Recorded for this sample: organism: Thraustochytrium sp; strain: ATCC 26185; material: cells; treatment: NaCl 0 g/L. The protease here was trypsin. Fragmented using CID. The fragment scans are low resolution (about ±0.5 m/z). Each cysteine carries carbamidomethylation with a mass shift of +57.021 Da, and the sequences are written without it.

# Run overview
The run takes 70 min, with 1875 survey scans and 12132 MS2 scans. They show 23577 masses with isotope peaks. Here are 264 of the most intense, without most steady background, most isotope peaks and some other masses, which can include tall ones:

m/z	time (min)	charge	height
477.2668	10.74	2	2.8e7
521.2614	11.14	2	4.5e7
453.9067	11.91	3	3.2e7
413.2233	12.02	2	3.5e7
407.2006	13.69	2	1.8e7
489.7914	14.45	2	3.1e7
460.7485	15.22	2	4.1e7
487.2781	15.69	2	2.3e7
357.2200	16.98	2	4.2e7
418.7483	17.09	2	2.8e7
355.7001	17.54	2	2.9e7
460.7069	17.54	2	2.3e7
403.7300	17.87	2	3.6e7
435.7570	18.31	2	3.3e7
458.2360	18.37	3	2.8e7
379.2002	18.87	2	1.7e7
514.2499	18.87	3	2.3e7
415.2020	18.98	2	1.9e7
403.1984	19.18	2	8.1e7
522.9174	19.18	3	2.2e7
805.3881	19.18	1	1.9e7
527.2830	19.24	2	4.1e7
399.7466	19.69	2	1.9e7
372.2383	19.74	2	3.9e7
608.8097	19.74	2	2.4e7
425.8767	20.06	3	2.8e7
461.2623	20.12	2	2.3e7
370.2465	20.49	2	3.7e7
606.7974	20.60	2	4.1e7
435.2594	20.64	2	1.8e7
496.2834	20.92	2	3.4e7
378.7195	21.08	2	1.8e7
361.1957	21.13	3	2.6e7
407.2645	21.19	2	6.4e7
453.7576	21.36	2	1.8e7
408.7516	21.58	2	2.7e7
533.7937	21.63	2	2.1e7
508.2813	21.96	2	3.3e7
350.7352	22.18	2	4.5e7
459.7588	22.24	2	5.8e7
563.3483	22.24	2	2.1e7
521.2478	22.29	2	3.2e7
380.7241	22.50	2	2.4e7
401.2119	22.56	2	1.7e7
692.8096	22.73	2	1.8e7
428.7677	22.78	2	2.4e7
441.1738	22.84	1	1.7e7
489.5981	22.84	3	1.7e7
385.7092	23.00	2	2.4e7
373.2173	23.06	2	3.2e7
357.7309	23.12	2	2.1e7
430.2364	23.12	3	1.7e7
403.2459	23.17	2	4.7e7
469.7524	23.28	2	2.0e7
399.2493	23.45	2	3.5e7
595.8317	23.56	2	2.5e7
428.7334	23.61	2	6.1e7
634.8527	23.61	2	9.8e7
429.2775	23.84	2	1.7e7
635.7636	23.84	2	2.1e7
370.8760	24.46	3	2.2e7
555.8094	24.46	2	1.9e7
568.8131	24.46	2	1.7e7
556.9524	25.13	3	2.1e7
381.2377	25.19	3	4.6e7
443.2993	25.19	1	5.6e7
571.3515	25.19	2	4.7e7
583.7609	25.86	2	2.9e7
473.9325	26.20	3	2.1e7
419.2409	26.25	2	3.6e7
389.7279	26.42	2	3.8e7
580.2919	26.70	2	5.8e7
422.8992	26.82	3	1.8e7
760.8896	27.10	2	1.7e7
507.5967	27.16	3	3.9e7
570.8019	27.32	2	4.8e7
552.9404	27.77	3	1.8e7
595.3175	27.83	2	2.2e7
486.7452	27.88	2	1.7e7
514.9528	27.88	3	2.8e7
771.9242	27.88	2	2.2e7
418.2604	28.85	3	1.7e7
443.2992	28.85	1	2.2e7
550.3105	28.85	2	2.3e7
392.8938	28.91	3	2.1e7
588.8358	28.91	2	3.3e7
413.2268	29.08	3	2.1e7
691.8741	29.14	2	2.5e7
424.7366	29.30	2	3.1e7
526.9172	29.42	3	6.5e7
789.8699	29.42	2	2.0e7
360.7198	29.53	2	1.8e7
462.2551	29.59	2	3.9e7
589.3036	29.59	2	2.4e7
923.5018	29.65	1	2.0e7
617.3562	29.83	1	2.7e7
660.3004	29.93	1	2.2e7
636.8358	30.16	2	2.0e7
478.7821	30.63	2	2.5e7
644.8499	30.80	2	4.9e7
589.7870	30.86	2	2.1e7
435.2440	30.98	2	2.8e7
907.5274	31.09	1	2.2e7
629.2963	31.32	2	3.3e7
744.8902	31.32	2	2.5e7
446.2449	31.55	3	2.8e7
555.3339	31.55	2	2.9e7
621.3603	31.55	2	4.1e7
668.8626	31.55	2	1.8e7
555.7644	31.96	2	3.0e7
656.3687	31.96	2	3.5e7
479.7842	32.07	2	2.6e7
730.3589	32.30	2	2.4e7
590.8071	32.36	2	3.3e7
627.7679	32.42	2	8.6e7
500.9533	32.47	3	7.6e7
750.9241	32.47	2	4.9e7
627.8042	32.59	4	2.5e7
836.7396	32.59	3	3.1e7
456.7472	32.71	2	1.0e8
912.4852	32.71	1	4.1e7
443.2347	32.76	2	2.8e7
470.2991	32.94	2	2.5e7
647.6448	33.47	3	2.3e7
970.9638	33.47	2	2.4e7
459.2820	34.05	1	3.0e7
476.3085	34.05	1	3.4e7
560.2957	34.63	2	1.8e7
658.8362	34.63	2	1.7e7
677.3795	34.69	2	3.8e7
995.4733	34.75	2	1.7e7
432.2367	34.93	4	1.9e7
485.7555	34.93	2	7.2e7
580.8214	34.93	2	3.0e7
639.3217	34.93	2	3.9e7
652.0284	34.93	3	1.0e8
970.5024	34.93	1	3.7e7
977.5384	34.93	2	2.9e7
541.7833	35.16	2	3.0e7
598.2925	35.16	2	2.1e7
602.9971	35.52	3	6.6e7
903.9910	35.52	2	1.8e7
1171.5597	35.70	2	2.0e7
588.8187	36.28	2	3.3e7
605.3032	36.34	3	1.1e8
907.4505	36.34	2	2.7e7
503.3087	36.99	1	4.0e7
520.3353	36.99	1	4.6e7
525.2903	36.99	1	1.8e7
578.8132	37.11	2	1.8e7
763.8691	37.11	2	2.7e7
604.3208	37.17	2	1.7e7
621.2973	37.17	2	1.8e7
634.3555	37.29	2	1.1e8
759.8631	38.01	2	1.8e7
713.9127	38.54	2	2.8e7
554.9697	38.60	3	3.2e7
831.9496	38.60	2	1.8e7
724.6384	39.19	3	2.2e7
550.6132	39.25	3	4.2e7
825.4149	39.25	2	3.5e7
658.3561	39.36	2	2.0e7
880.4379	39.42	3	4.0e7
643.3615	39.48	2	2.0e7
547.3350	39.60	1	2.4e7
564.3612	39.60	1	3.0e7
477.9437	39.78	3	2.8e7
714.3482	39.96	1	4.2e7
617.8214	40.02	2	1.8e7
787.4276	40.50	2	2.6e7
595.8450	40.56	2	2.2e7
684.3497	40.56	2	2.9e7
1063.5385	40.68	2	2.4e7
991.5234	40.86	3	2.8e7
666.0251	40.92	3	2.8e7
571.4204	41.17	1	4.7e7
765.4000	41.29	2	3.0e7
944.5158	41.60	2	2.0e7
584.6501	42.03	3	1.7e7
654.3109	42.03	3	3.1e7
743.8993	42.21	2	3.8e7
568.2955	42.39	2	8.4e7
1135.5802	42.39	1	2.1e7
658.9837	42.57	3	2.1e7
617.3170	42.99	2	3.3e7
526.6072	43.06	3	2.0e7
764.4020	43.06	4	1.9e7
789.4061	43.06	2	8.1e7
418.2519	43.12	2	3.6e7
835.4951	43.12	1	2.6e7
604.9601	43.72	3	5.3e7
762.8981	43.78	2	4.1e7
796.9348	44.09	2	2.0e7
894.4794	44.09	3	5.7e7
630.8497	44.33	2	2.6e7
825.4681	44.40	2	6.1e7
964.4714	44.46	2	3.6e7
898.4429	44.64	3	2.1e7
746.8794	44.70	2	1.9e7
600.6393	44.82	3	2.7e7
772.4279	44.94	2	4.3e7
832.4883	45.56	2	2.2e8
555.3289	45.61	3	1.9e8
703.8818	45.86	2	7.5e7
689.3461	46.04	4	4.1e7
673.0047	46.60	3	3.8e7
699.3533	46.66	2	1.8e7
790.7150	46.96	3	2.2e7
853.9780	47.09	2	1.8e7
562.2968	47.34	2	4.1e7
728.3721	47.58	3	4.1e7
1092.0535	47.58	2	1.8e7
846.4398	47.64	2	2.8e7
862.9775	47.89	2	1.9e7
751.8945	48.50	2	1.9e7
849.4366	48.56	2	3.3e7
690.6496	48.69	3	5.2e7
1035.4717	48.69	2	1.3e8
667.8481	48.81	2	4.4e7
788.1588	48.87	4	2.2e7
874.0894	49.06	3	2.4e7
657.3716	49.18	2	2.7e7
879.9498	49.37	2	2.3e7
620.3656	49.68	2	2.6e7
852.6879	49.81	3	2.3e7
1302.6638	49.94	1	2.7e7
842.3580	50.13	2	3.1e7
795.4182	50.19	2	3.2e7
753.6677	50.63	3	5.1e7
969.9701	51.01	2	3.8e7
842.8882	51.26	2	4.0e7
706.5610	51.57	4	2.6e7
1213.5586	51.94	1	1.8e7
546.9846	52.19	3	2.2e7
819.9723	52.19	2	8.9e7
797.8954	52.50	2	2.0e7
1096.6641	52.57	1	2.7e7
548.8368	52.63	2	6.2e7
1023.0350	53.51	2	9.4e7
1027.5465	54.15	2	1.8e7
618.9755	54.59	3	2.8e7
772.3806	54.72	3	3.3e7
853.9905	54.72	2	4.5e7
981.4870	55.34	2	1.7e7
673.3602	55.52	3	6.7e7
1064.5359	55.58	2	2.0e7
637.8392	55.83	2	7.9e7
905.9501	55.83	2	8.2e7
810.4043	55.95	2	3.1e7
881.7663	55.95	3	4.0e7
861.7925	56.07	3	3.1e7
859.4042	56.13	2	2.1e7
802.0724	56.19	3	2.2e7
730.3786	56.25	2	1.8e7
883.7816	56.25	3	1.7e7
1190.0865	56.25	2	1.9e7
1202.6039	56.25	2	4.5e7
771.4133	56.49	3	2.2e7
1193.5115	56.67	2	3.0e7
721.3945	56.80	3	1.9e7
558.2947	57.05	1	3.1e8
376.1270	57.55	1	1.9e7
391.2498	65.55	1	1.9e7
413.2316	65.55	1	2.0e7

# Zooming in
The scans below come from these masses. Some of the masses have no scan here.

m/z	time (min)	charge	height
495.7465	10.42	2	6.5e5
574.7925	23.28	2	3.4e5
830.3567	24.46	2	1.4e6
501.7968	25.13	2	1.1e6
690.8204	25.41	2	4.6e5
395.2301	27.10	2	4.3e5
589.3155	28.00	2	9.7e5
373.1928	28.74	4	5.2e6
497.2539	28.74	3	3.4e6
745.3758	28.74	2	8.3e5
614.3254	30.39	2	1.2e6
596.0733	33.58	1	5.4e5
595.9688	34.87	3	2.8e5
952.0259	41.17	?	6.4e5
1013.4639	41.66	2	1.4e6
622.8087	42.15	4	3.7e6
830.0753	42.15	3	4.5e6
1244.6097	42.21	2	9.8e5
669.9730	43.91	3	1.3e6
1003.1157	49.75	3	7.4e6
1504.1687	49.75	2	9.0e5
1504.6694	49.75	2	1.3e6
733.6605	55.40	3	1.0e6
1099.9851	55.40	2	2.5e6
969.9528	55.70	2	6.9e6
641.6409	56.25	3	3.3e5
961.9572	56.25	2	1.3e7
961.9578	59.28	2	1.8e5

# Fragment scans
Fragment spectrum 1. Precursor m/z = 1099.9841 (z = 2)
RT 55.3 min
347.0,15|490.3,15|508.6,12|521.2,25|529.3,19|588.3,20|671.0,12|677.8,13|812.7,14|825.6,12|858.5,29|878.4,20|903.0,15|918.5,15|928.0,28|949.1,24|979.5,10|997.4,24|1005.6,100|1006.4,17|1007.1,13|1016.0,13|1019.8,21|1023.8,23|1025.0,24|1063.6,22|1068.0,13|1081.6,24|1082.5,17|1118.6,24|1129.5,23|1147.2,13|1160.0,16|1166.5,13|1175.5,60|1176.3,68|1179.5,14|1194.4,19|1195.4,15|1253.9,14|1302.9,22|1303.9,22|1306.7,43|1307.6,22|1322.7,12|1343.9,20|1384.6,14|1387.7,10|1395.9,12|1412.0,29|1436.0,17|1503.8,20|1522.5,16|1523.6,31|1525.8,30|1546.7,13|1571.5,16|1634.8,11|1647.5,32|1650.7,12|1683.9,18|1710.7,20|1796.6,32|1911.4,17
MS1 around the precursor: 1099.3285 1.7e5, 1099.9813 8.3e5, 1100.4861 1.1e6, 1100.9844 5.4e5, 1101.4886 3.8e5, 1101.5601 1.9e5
ID: ACDMAQSEMGISCELIDLR
Estimated probability: 99%
Fragment annotation: 1005.6 -> y8; 1175.5 -> y10; 1306.7 -> y11; 1796.6 -> b16; 521.2 -> a5; 1081.6 -> b10; 1118.6 -> y9; 1307.6 -> y11 13C; 588.3 -> y10^2; 1194.4 -> b11; 1436.0 -> y12; 1082.5 -> b10 13C; 1522.5 -> y13; 347.0 -> b3; 918.5 -> y7; 1195.4 -> b11 13C; 1650.7 -> y14

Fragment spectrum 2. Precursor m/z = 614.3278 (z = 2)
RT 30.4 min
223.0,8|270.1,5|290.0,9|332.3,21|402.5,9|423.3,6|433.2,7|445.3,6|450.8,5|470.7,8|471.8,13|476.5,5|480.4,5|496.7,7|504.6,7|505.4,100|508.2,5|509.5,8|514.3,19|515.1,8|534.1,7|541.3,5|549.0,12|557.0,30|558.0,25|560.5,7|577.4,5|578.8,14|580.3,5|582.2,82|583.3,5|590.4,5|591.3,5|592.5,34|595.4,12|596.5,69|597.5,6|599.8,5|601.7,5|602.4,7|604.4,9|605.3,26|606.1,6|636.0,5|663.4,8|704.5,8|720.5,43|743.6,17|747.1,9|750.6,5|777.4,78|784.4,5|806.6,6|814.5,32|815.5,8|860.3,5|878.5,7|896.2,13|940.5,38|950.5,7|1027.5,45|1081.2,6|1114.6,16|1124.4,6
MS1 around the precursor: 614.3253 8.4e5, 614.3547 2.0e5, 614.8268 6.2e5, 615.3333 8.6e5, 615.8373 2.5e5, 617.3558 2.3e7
ID: ISSYGGAFIGQK
Estimated probability: 99%
Fragment annotation: 505.4 -> y10-H2O^2; 777.4 -> y8; 1027.5 -> y10; 720.5 -> y7; 940.5 -> y9; 592.5 -> y5; 605.3 -> parent-H2O^2; 332.3 -> y3; 514.3 -> y10^2; 1114.6 -> y11; 549.0 -> y11-H2O^2; 663.4 -> y6; 878.5 -> b9-H2O; 433.2 -> b4-H2O; 445.3 -> y4; 423.3 -> a4; 480.4 -> a5; 270.1 -> b3-H2O; 508.2 -> b5

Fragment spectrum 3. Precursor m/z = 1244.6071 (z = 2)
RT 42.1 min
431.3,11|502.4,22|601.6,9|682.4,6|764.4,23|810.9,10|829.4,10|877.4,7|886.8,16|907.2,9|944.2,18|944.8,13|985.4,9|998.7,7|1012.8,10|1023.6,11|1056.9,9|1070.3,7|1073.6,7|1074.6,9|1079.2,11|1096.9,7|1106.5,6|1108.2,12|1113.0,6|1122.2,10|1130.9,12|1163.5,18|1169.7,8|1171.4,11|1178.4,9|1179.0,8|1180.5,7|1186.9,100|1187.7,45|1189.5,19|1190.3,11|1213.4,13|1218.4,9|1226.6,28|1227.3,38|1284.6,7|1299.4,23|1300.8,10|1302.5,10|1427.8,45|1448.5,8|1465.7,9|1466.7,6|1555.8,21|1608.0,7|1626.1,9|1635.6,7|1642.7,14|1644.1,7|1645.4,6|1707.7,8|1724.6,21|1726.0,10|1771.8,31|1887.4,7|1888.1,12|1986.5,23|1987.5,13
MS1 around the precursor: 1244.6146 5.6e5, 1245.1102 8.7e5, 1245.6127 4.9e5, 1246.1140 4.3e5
ID: DLNSGDDESKKLYCVYVAVGQK
Estimated probability: 99%
Fragment annotation: 1186.9 -> y21^2; 1427.8 -> y12; 1771.8 -> y15; 764.4 -> y7; 502.4 -> y5; 1555.8 -> y13; 1724.6 -> b15; 1189.5 -> b11; 944.2 -> y16^2; 886.8 -> y15^2; 1642.7 -> y14; 1130.9 -> y20^2; 1079.2 -> b19^2; 431.3 -> y4; 1023.6 -> y9; 1171.4 -> b11-H2O; 1302.5 -> b12; 829.4 -> b8-NH3; 1465.7 -> b13; 601.6 -> y6; 1169.7 -> y10-NH3; 1707.7 -> b15-NH3; 1448.5 -> b13-NH3; 877.4 -> y15-H2O^2; 1073.6 -> y19^2; 1284.6 -> b12-H2O; 1466.7 -> b13 13C

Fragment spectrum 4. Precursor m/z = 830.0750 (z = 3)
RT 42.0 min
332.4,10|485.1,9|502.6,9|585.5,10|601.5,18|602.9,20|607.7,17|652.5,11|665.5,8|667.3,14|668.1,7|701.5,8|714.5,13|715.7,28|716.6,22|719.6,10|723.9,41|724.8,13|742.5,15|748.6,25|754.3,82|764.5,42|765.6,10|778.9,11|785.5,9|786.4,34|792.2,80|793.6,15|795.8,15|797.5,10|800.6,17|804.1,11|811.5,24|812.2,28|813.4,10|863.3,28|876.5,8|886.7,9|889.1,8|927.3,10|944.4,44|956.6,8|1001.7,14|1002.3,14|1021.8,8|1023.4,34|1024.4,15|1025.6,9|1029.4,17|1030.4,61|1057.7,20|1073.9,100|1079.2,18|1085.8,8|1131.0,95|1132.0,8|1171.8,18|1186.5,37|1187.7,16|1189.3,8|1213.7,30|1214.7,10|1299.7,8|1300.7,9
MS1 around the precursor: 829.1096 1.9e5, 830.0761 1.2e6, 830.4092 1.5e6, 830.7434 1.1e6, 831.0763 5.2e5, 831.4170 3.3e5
The same neutral mass as scan 3, in a different charge state and at about the same time. The peaks in common include scan 3's b11, b19^2, y6, y7, y9, y15^2, y19^2 and y20^2.
ID: DLNSGDDESKKLYCVYVAVGQK
Estimated probability: 99%
Fragment annotation: 1073.9 -> y19^2; 1131.0 -> y20^2; 754.3 -> y20^3; 1030.4 -> y18^2; 944.4 -> b16^2 or y16^2; 764.5 -> y7; 1186.5 -> y10; 1023.4 -> y9; 863.3 -> y8 or b15^2; 1079.2 -> b19^2; 1171.8 -> b21^2; 601.5 -> y6; 1029.4 -> b18^2; 1024.4 -> y9 13C; 1001.7 -> y17^2; 714.5 -> y12^2; 778.9 -> y13^2; 765.6 -> y7 13C; 332.4 -> y3; 886.7 -> y15^2; 1189.3 -> b11; 1299.7 -> y11

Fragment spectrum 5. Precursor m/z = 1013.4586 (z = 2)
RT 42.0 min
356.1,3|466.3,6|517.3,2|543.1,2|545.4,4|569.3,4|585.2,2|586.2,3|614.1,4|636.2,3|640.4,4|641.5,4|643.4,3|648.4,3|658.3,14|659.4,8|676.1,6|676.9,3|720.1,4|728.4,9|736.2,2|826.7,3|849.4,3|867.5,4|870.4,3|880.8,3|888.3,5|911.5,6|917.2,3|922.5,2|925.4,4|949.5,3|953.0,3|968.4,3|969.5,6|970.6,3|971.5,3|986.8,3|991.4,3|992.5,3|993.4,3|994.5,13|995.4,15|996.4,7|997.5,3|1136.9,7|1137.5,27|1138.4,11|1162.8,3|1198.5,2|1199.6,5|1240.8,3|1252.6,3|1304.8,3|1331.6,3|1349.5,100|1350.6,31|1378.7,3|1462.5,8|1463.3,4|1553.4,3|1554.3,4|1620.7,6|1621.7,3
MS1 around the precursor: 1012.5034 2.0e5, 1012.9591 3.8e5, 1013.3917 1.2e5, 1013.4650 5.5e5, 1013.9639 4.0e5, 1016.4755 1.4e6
ID: FAADGTLPDPESTDNAEFK with an M+1 precursor
Estimated probability: 90%
Fragment annotation: 1349.5 -> y12; 1350.6 -> y12 13C; 1137.5 -> y10; 658.3 -> b7-H2O; 1138.4 -> y10 13C; 1462.5 -> y13; 659.4 -> b7-H2O 13C; 676.1 -> b7; 1620.7 -> y15; 911.5 -> y8; 888.3 -> b9; 1463.3 -> y13 13C; 569.3 -> y10^2; 545.4 -> b6-H2O; 870.4 -> b9-H2O; 1621.7 -> y15 13C; 1331.6 -> y12-H2O; 1252.6 -> y11; 648.4 -> a7

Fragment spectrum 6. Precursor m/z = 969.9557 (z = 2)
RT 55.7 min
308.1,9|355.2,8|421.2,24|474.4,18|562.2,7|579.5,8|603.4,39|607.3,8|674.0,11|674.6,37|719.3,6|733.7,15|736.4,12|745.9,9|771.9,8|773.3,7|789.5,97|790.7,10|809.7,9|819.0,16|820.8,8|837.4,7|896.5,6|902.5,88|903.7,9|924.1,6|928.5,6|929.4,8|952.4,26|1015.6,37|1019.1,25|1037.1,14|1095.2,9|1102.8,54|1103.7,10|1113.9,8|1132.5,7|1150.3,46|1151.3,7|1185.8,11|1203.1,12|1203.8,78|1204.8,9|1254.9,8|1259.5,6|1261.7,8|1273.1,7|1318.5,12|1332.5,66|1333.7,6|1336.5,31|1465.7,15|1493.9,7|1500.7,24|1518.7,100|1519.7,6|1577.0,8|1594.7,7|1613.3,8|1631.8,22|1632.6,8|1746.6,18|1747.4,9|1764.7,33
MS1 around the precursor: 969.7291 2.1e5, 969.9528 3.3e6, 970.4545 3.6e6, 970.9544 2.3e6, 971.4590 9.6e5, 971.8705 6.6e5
ID: CM[+15.9949]IWETSLLDAEEGIR
Estimated probability: 99%
Fragment annotation: 1518.7 -> y13; 789.5 -> y7; 902.5 -> y8; 1203.8 -> y11; 1332.5 -> y12; 1102.8 -> y10; 1150.3 -> b9; 603.4 -> y5; 1015.6 -> y9; 674.6 -> y6; 1764.7 -> b15; 1336.5 -> b11; 421.2 -> b3; 1500.7 -> y13-H2O; 1631.8 -> y14; 474.4 -> y4; 1465.7 -> b12; 1318.5 -> b11-H2O; 736.4 -> b5; 790.7 -> y7 13C; 1103.7 -> y10 13C; 308.1 -> b2; 903.7 -> y8 13C; 1204.8 -> y11 13C; 607.3 -> b4; 579.5 -> a4; 837.4 -> b6; 1594.7 -> b13; 1151.3 -> b9 13C; 1132.5 -> b9-H2O; 1519.7 -> y13 13C; 896.5 -> a7; 1333.7 -> y12 13C; 719.3 -> b5-NH3

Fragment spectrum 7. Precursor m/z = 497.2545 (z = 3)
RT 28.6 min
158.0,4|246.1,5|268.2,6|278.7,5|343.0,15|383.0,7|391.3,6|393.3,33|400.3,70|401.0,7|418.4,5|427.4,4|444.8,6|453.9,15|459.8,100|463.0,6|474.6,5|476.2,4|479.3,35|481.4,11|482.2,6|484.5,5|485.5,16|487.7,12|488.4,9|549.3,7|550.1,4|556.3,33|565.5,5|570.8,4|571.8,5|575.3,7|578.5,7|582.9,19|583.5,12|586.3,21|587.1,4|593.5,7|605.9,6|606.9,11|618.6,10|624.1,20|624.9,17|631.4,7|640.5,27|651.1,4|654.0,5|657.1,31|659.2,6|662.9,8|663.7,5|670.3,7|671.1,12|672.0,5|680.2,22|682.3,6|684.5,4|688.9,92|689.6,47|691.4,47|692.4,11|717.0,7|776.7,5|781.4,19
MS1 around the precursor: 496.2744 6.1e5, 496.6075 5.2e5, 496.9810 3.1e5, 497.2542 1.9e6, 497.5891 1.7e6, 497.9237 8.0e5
ID: IPDHIDDKYFAR
Estimated probability: 99%
Fragment annotation: 459.8 -> y11^3; 688.9 -> y11^2; 400.3 -> y6^2; 691.4 -> b6; 393.3 -> y3; 556.3 -> y4; 640.5 -> y10^2; 781.4 -> y6-H2O; 582.9 -> y9^2; 343.0 -> y5^2; 692.4 -> b6 13C; 549.3 -> b9^2; 246.1 -> y2; 684.5 -> y5

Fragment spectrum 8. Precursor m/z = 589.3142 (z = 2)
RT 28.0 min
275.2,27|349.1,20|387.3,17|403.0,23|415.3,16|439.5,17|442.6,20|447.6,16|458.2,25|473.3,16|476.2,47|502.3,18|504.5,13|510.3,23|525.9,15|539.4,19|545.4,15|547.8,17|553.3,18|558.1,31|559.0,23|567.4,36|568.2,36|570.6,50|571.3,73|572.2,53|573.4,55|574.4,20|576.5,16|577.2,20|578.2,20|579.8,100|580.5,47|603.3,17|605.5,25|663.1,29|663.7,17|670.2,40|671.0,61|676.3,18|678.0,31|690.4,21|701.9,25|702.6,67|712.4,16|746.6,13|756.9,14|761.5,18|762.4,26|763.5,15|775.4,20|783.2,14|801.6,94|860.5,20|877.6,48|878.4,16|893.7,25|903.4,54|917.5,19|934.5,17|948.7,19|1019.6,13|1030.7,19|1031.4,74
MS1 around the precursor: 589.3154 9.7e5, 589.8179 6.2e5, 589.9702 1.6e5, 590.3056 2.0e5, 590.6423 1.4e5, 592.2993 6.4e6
ID: ASAFVEAVQGAK
Estimated probability: 99%
Fragment annotation: 801.6 -> y8; 1031.4 -> b11; 702.6 -> y7; 573.4 -> y6; 903.4 -> b9; 476.2 -> b5; 580.5 -> parent-H2O^2; 275.2 -> y3; 458.2 -> b5-H2O; 605.5 -> b6; 510.3 -> y10^2; 349.1 -> a4; 574.4 -> y6 13C; 775.4 -> b8; 948.7 -> y9; 676.3 -> b7; 502.3 -> y5; 1019.6 -> y10

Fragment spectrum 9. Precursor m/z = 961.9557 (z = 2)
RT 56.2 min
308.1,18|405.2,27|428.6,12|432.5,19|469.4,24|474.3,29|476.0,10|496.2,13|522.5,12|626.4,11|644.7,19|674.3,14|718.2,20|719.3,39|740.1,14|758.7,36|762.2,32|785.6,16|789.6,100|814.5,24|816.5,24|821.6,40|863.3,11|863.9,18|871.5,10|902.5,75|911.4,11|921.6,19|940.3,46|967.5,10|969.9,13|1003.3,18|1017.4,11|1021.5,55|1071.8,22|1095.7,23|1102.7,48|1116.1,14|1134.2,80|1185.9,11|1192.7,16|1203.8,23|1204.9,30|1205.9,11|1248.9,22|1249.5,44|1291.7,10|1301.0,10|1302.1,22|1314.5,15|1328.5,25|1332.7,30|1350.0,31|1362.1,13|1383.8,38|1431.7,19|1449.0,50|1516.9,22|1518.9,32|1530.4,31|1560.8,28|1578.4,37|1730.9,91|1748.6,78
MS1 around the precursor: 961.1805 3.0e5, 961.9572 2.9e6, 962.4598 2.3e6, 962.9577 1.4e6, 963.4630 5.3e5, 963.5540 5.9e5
Against scan 6, this peptide measures about 16.00 Da lighter. The peaks in common include that scan's y4, y6, y7, y8, y10, y11, y12 and y13. Shifted by that mass: scan 6's b3 to 405.2, b6 to 821.6, b15 to 1748.6.
ID: CMIWETSLLDAEEGIR
Estimated probability: 99%
Fragment annotation: 789.6 -> y7; 1730.9 -> b15-H2O; 1748.6 -> b15; 902.5 -> y8; 1021.5 -> b8; 1102.7 -> y10; 1249.5 -> b10; 821.6 -> b6; 1518.9 -> y13; 1332.7 -> y12; 474.3 -> y4; 1560.8 -> b13-H2O; 405.2 -> b3; 816.5 -> y14^2; 1203.8 -> y11; 1431.7 -> b12-H2O; 674.3 -> y6

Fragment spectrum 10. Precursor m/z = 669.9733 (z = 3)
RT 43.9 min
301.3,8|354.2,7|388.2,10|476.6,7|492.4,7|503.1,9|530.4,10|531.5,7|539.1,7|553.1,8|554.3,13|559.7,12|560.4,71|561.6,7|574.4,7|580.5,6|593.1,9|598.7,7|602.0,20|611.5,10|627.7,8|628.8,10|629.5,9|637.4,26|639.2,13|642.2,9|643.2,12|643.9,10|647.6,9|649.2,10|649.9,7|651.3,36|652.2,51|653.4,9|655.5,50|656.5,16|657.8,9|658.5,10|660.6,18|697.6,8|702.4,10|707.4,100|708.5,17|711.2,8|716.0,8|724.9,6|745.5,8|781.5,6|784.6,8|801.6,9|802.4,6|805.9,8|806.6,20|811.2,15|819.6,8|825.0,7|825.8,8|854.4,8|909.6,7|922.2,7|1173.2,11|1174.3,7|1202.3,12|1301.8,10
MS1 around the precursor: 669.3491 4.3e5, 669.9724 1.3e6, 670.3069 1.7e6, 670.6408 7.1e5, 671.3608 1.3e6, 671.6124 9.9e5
ID: FKEAYGEDFDVFGN[+0.9840]SPGK
Estimated probability: 98%
Fragment annotation: 707.4 -> y7; 560.4 -> y6; 651.3 -> b11^2; 602.0 -> b10^2; 806.6 -> y8; 708.5 -> y7 13C; 811.2 -> b14^2; 639.2 -> b5; 1301.8 -> b11; 611.5 -> a5; 388.2 -> y4; 503.1 -> y5; 301.3 -> y3; 854.4 -> b15^2; 716.0 -> b12-H2O^2; 354.2 -> y7^2; 724.9 -> b12^2

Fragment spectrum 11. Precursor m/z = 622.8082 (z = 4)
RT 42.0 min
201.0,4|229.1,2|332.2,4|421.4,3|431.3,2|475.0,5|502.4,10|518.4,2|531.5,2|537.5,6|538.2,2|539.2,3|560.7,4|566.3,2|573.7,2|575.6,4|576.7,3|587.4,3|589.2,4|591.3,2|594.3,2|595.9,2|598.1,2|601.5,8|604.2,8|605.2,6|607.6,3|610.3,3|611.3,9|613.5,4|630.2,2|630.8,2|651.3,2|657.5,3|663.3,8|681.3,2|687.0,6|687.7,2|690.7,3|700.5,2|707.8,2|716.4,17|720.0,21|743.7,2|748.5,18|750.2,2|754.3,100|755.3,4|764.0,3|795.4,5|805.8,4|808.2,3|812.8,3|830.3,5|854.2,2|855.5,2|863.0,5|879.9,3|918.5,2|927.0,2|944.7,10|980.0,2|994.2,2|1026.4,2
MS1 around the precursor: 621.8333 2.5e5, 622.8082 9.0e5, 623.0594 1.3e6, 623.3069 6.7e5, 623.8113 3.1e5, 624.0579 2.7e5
Same neutral mass as scan 4, in a different charge state and at about the same time. Recurring here: scan 4's y3, y6 and y20^3.
ID: DLNSGDDESKKLYCVYVAVGQK
Estimated probability: 90%
Fragment annotation: 754.3 -> y20^3; 720.0 -> b19^3; 748.5 -> y20-H2O^3 or y20-NH3^3; 716.4 -> y19^3; 502.4 -> y5; 944.7 -> b16^2; 601.5 -> y6; 863.0 -> b15^2; 332.2 -> y3; 431.3 -> y4; 994.2 -> b17^2; 229.1 -> b2

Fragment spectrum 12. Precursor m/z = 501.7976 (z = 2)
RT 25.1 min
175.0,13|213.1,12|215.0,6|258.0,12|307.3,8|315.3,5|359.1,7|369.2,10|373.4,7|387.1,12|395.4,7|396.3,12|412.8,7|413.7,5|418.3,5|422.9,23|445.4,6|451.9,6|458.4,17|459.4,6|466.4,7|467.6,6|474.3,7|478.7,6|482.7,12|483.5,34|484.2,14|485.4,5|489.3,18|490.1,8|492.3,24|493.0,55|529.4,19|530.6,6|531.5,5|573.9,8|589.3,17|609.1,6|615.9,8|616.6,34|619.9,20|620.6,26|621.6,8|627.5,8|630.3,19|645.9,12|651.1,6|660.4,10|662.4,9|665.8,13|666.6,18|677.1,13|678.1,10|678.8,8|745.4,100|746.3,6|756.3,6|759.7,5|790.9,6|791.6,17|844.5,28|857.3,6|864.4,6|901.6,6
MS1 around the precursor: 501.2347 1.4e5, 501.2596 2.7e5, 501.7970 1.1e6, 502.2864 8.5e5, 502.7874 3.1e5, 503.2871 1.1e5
ID: TGVESGVLLK
Estimated probability: 99%
Fragment annotation: 745.4 -> y7; 493.0 -> parent-H2O^2; 616.6 -> y6; 844.5 -> y8; 422.9 -> y8^2; 630.3 -> b7; 529.4 -> y5; 387.1 -> b4; 258.0 -> b3; 369.2 -> b4-H2O; 474.3 -> b5; 359.1 -> a4; 746.3 -> y7 13C; 901.6 -> y9

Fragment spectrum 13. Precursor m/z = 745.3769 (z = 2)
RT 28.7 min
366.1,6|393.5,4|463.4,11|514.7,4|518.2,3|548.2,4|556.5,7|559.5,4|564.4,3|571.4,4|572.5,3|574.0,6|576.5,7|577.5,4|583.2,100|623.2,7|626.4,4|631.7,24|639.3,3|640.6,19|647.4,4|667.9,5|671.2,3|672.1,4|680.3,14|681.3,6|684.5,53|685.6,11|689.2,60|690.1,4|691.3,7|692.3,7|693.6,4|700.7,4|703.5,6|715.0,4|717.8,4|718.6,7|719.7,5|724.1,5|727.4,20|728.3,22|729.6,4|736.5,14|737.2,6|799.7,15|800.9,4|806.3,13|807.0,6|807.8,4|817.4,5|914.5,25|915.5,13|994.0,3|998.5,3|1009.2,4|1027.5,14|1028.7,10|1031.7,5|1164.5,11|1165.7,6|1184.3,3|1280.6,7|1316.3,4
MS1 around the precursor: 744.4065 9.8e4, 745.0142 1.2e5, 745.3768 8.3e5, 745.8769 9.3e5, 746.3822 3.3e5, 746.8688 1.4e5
The same neutral mass as scan 7, in a different charge state and at about the same time. Recurring here: that scan's y3, y4, y5, y9^2, y10^2 and y11^2.
ID: IPDHIDDKYFAR
Estimated probability: 99%
Fragment annotation: 583.2 -> y9^2; 689.2 -> y11^2; 684.5 -> y5; 914.5 -> y7; 640.6 -> y10^2; 799.7 -> y6; 736.5 -> parent-H2O^2; 1027.5 -> y8; 806.3 -> b7; 915.5 -> y7 13C; 685.6 -> y5 13C; 463.4 -> b4; 1164.5 -> y9; 1028.7 -> y8 13C; 556.5 -> y4; 576.5 -> b5; 800.9 -> y6 13C; 393.5 -> y3

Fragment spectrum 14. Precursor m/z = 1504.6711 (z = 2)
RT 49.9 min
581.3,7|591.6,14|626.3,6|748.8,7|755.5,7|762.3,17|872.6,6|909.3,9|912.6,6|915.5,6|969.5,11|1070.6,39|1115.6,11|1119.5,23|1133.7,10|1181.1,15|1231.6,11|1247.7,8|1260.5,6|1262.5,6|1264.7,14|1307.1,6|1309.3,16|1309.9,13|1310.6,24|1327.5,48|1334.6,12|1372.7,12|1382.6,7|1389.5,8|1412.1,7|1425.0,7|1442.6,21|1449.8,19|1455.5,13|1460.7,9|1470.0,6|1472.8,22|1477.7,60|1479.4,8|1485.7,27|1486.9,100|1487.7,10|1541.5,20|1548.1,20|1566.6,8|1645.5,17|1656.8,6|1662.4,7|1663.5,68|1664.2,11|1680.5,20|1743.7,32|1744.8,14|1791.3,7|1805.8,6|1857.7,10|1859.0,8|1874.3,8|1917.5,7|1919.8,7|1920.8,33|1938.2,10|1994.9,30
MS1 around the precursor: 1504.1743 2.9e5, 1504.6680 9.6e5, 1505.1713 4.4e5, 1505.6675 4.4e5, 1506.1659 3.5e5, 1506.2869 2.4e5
ID: QYIFNLFSHNSDVDQETGYNEEETK with an M+1 precursor
Estimated probability: 90%
Fragment annotation: 1327.5 -> y11; 1070.6 -> y9; 1920.8 -> b16-NH3; 1743.7 -> y15; 1994.9 -> y17; 1310.6 -> y11-NH3; 1442.6 -> y12; 1541.5 -> y13; 1449.8 -> b12-NH3; 762.3 -> b6-NH3 or y13-H2O^2; 1744.8 -> y15 13C; 1264.7 -> b10; 1334.6 -> b11-NH3; 969.5 -> y8; 1133.7 -> b9-NH3; 1857.7 -> y16; 909.3 -> b7-NH3; 1247.7 -> b10-NH3; 1919.8 -> b16-H2O; 1656.8 -> y14; 912.6 -> y7; 872.6 -> y15^2

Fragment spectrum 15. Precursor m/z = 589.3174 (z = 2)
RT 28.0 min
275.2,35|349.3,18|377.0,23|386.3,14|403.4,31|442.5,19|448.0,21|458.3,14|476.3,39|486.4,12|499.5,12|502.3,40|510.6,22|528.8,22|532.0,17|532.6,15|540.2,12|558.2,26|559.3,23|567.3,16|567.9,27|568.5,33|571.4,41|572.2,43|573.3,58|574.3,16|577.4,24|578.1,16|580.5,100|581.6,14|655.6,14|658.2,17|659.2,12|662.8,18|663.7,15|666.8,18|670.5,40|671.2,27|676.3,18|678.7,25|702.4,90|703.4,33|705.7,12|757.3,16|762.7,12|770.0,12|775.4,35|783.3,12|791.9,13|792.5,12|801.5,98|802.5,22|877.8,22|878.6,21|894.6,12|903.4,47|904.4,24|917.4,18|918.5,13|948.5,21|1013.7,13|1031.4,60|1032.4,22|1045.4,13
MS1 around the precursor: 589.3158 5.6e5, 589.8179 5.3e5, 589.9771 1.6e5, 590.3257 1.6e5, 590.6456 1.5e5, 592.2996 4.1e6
Same precursor as scan 8 and at about the same time. Recurring here: scan 8's b9, b11, y3, y5, y6, y7, y8 and y9.
ID: ASAFVEAVQGAK
Estimated probability: 99%
Fragment annotation: 580.5 -> parent-H2O^2; 801.5 -> y8; 702.4 -> y7; 1031.4 -> b11; 573.3 -> y6; 903.4 -> b9; 502.3 -> y5; 476.3 -> b5; 775.4 -> b8; 275.2 -> y3; 703.4 -> y7 13C; 403.4 -> y4; 904.4 -> b9 13C; 377.0 -> b4; 1032.4 -> b11 13C; 802.5 -> y8 13C; 948.5 -> y9; 349.3 -> a4; 676.3 -> b7; 574.3 -> y6 13C; 458.3 -> b5-H2O

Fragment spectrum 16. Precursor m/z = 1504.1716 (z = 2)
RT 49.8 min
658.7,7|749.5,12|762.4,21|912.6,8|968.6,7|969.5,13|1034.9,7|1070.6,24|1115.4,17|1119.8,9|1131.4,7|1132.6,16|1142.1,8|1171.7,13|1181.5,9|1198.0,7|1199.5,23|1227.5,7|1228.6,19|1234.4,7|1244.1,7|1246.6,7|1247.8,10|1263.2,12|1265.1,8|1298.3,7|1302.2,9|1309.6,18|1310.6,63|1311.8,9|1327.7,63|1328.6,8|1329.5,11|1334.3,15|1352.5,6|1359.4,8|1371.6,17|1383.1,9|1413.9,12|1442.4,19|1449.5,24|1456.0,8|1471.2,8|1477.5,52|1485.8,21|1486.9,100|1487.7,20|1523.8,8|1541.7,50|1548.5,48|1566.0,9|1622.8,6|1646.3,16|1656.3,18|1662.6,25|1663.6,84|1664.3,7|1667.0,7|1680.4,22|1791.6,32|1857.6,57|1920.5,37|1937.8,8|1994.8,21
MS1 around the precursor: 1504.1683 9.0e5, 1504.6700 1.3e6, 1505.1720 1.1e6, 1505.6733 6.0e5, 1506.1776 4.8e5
ID: QYIFNLFSHNSDVDQETGYNEEETK
Estimated probability: 99%
Fragment annotation: 1327.7 -> y11; 1310.6 -> y11-NH3; 1857.6 -> y16; 1541.7 -> y13; 1662.6 -> b14-H2O; 1449.5 -> b12-NH3; 1070.6 -> y9; 1199.5 -> y10; 1994.8 -> y17; 762.4 -> b6-NH3; 1228.6 -> y21^2; 1309.6 -> y11-H2O; 1115.4 -> y19^2; 1132.6 -> b9-H2O; 1171.7 -> y20^2; 969.5 -> y8; 749.5 -> y6; 1566.0 -> b13; 1181.5 -> y10-H2O; 1302.2 -> y22^2; 1937.8 -> b16; 1523.8 -> y13-H2O; 1328.6 -> y11 13C; 912.6 -> y7; 1246.6 -> b10-H2O

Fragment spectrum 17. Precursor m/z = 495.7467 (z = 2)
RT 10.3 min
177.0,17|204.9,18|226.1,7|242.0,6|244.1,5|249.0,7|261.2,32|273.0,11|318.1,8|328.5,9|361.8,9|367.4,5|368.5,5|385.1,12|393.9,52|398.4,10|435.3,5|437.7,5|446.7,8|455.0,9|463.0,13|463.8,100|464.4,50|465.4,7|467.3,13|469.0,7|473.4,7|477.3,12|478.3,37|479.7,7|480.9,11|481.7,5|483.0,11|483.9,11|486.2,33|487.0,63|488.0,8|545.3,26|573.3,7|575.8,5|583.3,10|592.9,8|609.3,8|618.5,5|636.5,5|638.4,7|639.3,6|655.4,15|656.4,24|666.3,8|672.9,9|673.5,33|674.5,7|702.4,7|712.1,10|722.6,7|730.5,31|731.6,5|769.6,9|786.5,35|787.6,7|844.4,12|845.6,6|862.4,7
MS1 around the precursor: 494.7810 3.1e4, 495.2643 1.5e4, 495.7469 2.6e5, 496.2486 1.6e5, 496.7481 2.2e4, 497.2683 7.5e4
ID: GFLQM[+15.9949]HNK
Estimated probability: 99%
Fragment annotation: 487.0 -> parent-H2O^2; 393.9 -> y6^2; 786.5 -> y6; 673.5 -> y5; 261.2 -> y2; 730.5 -> b6; 545.3 -> y4; 656.4 -> y5-NH3; 204.9 -> b2; 177.0 -> a2; 467.3 -> y7^2; 844.4 -> b7; 398.4 -> y3; 318.1 -> b3; 787.6 -> y6 13C; 674.5 -> y5 13C; 845.6 -> b7 13C; 731.6 -> b6 13C

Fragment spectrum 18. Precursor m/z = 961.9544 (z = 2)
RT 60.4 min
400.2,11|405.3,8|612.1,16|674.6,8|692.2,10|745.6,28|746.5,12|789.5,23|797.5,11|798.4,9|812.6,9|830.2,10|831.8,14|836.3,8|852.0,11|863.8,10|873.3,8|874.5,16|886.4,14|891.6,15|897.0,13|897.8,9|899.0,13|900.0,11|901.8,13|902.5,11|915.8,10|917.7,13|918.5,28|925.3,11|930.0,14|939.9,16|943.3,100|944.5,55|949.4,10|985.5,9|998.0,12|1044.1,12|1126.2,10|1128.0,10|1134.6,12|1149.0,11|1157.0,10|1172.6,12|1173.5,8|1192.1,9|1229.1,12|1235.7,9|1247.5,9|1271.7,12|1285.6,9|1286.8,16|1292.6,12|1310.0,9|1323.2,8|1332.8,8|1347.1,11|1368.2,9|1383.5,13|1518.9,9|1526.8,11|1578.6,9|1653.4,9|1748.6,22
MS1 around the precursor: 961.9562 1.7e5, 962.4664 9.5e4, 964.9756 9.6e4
Same precursor as scan 9, but 4 min later. Shared peaks include scan 9's b3, y6, y7, y8, y12 and y13.
ID: CMIWETSLLDAEEGIR
Estimated probability: 90%
Fragment annotation: 789.5 -> y7; 1134.6 -> b9; 902.5 -> y8; 692.2 -> a5; 1518.9 -> y13; 1578.6 -> b13; 674.6 -> y6; 405.3 -> b3; 1332.8 -> y12

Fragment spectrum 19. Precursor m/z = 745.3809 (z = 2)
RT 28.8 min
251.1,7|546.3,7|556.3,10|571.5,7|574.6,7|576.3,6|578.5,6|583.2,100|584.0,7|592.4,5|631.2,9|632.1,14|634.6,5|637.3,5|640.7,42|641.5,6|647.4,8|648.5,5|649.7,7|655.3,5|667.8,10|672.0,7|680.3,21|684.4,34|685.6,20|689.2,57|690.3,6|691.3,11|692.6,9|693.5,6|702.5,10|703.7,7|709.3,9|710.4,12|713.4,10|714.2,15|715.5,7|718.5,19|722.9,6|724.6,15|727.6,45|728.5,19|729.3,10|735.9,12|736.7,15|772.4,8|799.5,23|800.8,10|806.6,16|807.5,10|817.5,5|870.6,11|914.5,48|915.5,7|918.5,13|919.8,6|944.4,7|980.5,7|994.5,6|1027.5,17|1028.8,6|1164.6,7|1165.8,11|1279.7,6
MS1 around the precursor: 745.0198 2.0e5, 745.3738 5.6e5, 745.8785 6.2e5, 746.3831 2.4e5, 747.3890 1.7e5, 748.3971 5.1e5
The same neutral mass as scan 7, in a different charge state and at about the same time. Recurring here: scan 7's b6, y4, y5, y9^2, y10^2 and y11^2.
ID: IPDHIDDKYFAR
Estimated probability: 99%
Fragment annotation: 583.2 -> y9^2; 689.2 -> y11^2; 914.5 -> y7; 640.7 -> y10^2; 684.4 -> y5; 799.5 -> y6; 685.6 -> y5 13C; 1027.5 -> y8; 806.6 -> b7; 736.7 -> parent-H2O^2; 691.3 -> b6; 807.5 -> b7 13C; 556.3 -> y4; 915.5 -> y7 13C; 1164.6 -> y9; 576.3 -> b5; 1279.7 -> y10

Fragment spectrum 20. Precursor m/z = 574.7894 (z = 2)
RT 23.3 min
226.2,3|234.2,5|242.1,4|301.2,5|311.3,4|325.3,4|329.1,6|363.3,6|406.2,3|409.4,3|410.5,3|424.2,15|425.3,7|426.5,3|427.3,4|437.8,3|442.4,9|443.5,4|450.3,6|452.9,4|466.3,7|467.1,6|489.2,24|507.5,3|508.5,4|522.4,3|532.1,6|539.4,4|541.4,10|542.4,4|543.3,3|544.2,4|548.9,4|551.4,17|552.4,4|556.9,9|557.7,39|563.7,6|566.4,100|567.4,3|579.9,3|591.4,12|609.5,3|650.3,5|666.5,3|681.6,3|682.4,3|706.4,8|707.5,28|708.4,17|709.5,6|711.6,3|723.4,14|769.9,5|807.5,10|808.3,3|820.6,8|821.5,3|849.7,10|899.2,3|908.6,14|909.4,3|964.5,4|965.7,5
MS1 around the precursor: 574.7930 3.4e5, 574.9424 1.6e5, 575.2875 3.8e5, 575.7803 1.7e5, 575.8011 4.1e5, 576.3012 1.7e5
ID: SPGSIGVTGMSR
Estimated probability: 99%
Fragment annotation: 707.5 -> y7; 708.4 -> y7 13C; 551.4 -> y5; 424.2 -> b5-H2O; 442.4 -> b5; 820.6 -> y8; 450.3 -> y4; 311.3 -> b4-H2O; 552.4 -> y5 13C; 964.5 -> y10; 821.5 -> y8 13C

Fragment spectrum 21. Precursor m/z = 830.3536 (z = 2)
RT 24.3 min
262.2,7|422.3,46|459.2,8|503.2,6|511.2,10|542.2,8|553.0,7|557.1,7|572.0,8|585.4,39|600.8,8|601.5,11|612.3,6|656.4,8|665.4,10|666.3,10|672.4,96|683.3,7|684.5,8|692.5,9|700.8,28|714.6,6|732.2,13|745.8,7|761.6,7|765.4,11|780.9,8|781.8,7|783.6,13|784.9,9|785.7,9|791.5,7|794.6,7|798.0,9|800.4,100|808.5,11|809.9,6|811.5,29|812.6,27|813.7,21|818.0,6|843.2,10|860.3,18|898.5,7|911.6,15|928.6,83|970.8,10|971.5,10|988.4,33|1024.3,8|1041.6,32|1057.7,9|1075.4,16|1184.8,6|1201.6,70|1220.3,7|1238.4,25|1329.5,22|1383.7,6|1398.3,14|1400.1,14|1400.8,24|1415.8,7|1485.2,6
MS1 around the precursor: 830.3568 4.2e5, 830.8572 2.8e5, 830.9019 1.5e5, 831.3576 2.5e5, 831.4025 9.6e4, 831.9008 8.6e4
ID: VCAQCLQQSYCSR
Estimated probability: 99%
Fragment annotation: 800.4 -> y6; 672.4 -> y5; 928.6 -> y7; 1201.6 -> y9; 422.3 -> y3; 585.4 -> y4; 988.4 -> b8; 1041.6 -> y8; 700.8 -> y11^2; 1238.4 -> b10; 1400.8 -> y11; 1329.5 -> y10; 860.3 -> b7; 1075.4 -> b9; 732.2 -> b6; 601.5 -> y9^2; 665.4 -> y10^2; 971.5 -> b8-NH3; 843.2 -> b7-NH3; 1057.7 -> b9-H2O; 459.2 -> b4; 780.9 -> y12^2; 1024.3 -> y8-NH3; 656.4 -> y10-H2O^2; 262.2 -> y2; 1383.7 -> y11-NH3

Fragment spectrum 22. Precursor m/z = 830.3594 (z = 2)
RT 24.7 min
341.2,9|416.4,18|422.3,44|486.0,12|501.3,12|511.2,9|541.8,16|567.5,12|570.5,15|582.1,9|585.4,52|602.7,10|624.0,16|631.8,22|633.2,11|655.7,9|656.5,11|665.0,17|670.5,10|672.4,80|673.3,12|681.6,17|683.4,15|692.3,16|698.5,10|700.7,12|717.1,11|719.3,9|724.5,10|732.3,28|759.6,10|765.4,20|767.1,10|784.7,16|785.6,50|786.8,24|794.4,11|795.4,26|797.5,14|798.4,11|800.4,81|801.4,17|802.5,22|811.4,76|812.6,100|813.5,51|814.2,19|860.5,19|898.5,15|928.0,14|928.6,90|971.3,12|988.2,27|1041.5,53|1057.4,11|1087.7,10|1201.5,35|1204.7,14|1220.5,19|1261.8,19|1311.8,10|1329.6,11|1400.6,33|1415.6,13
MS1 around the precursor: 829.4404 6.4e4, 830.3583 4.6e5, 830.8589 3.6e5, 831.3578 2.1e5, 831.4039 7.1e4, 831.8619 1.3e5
Same precursor as scan 21 and at about the same time. Shared peaks include that scan's y4, y5, y6, y7, y8, y9, y10 and y11.
ID: VCAQCLQQSYCSR
Estimated probability: 99%
Fragment annotation: 928.6 -> y7; 800.4 -> y6; 672.4 -> y5; 1041.5 -> y8; 585.4 -> y4; 422.3 -> y3; 1201.5 -> y9; 1400.6 -> y11; 732.3 -> b6; 860.5 -> b7; 1220.5 -> b10-H2O; 801.4 -> y6 13C; 673.3 -> y5 13C; 1057.4 -> b9-H2O; 1329.6 -> y10

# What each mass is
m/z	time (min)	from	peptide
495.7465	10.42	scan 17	GFLQM[+15.9949]HNK
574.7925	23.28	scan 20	SPGSIGVTGMSR
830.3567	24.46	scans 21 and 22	VCAQCLQQSYCSR
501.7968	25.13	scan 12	TGVESGVLLK
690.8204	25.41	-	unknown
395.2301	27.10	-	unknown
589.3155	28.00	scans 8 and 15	ASAFVEAVQGAK
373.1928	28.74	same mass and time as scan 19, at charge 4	IPDHIDDKYFAR
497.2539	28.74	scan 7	IPDHIDDKYFAR
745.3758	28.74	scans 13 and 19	IPDHIDDKYFAR
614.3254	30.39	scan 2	ISSYGGAFIGQK
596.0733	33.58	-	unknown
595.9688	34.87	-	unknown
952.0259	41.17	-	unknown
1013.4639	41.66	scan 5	FAADGTLPDPESTDNAEFK with an M+1 precursor
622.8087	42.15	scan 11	DLNSGDDESKKLYCVYVAVGQK
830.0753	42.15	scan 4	DLNSGDDESKKLYCVYVAVGQK
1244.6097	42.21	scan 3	DLNSGDDESKKLYCVYVAVGQK
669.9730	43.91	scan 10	FKEAYGEDFDVFGN[+0.9840]SPGK
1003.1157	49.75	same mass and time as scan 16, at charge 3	QYIFNLFSHNSDVDQETGYNEEETK
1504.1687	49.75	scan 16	QYIFNLFSHNSDVDQETGYNEEETK
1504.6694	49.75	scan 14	QYIFNLFSHNSDVDQETGYNEEETK with an M+1 precursor
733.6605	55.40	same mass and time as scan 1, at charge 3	ACDMAQSEMGISCELIDLR
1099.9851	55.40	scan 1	ACDMAQSEMGISCELIDLR
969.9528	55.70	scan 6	CM[+15.9949]IWETSLLDAEEGIR
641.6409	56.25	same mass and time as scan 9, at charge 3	CMIWETSLLDAEEGIR
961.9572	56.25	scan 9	CMIWETSLLDAEEGIR
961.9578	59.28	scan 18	CMIWETSLLDAEEGIR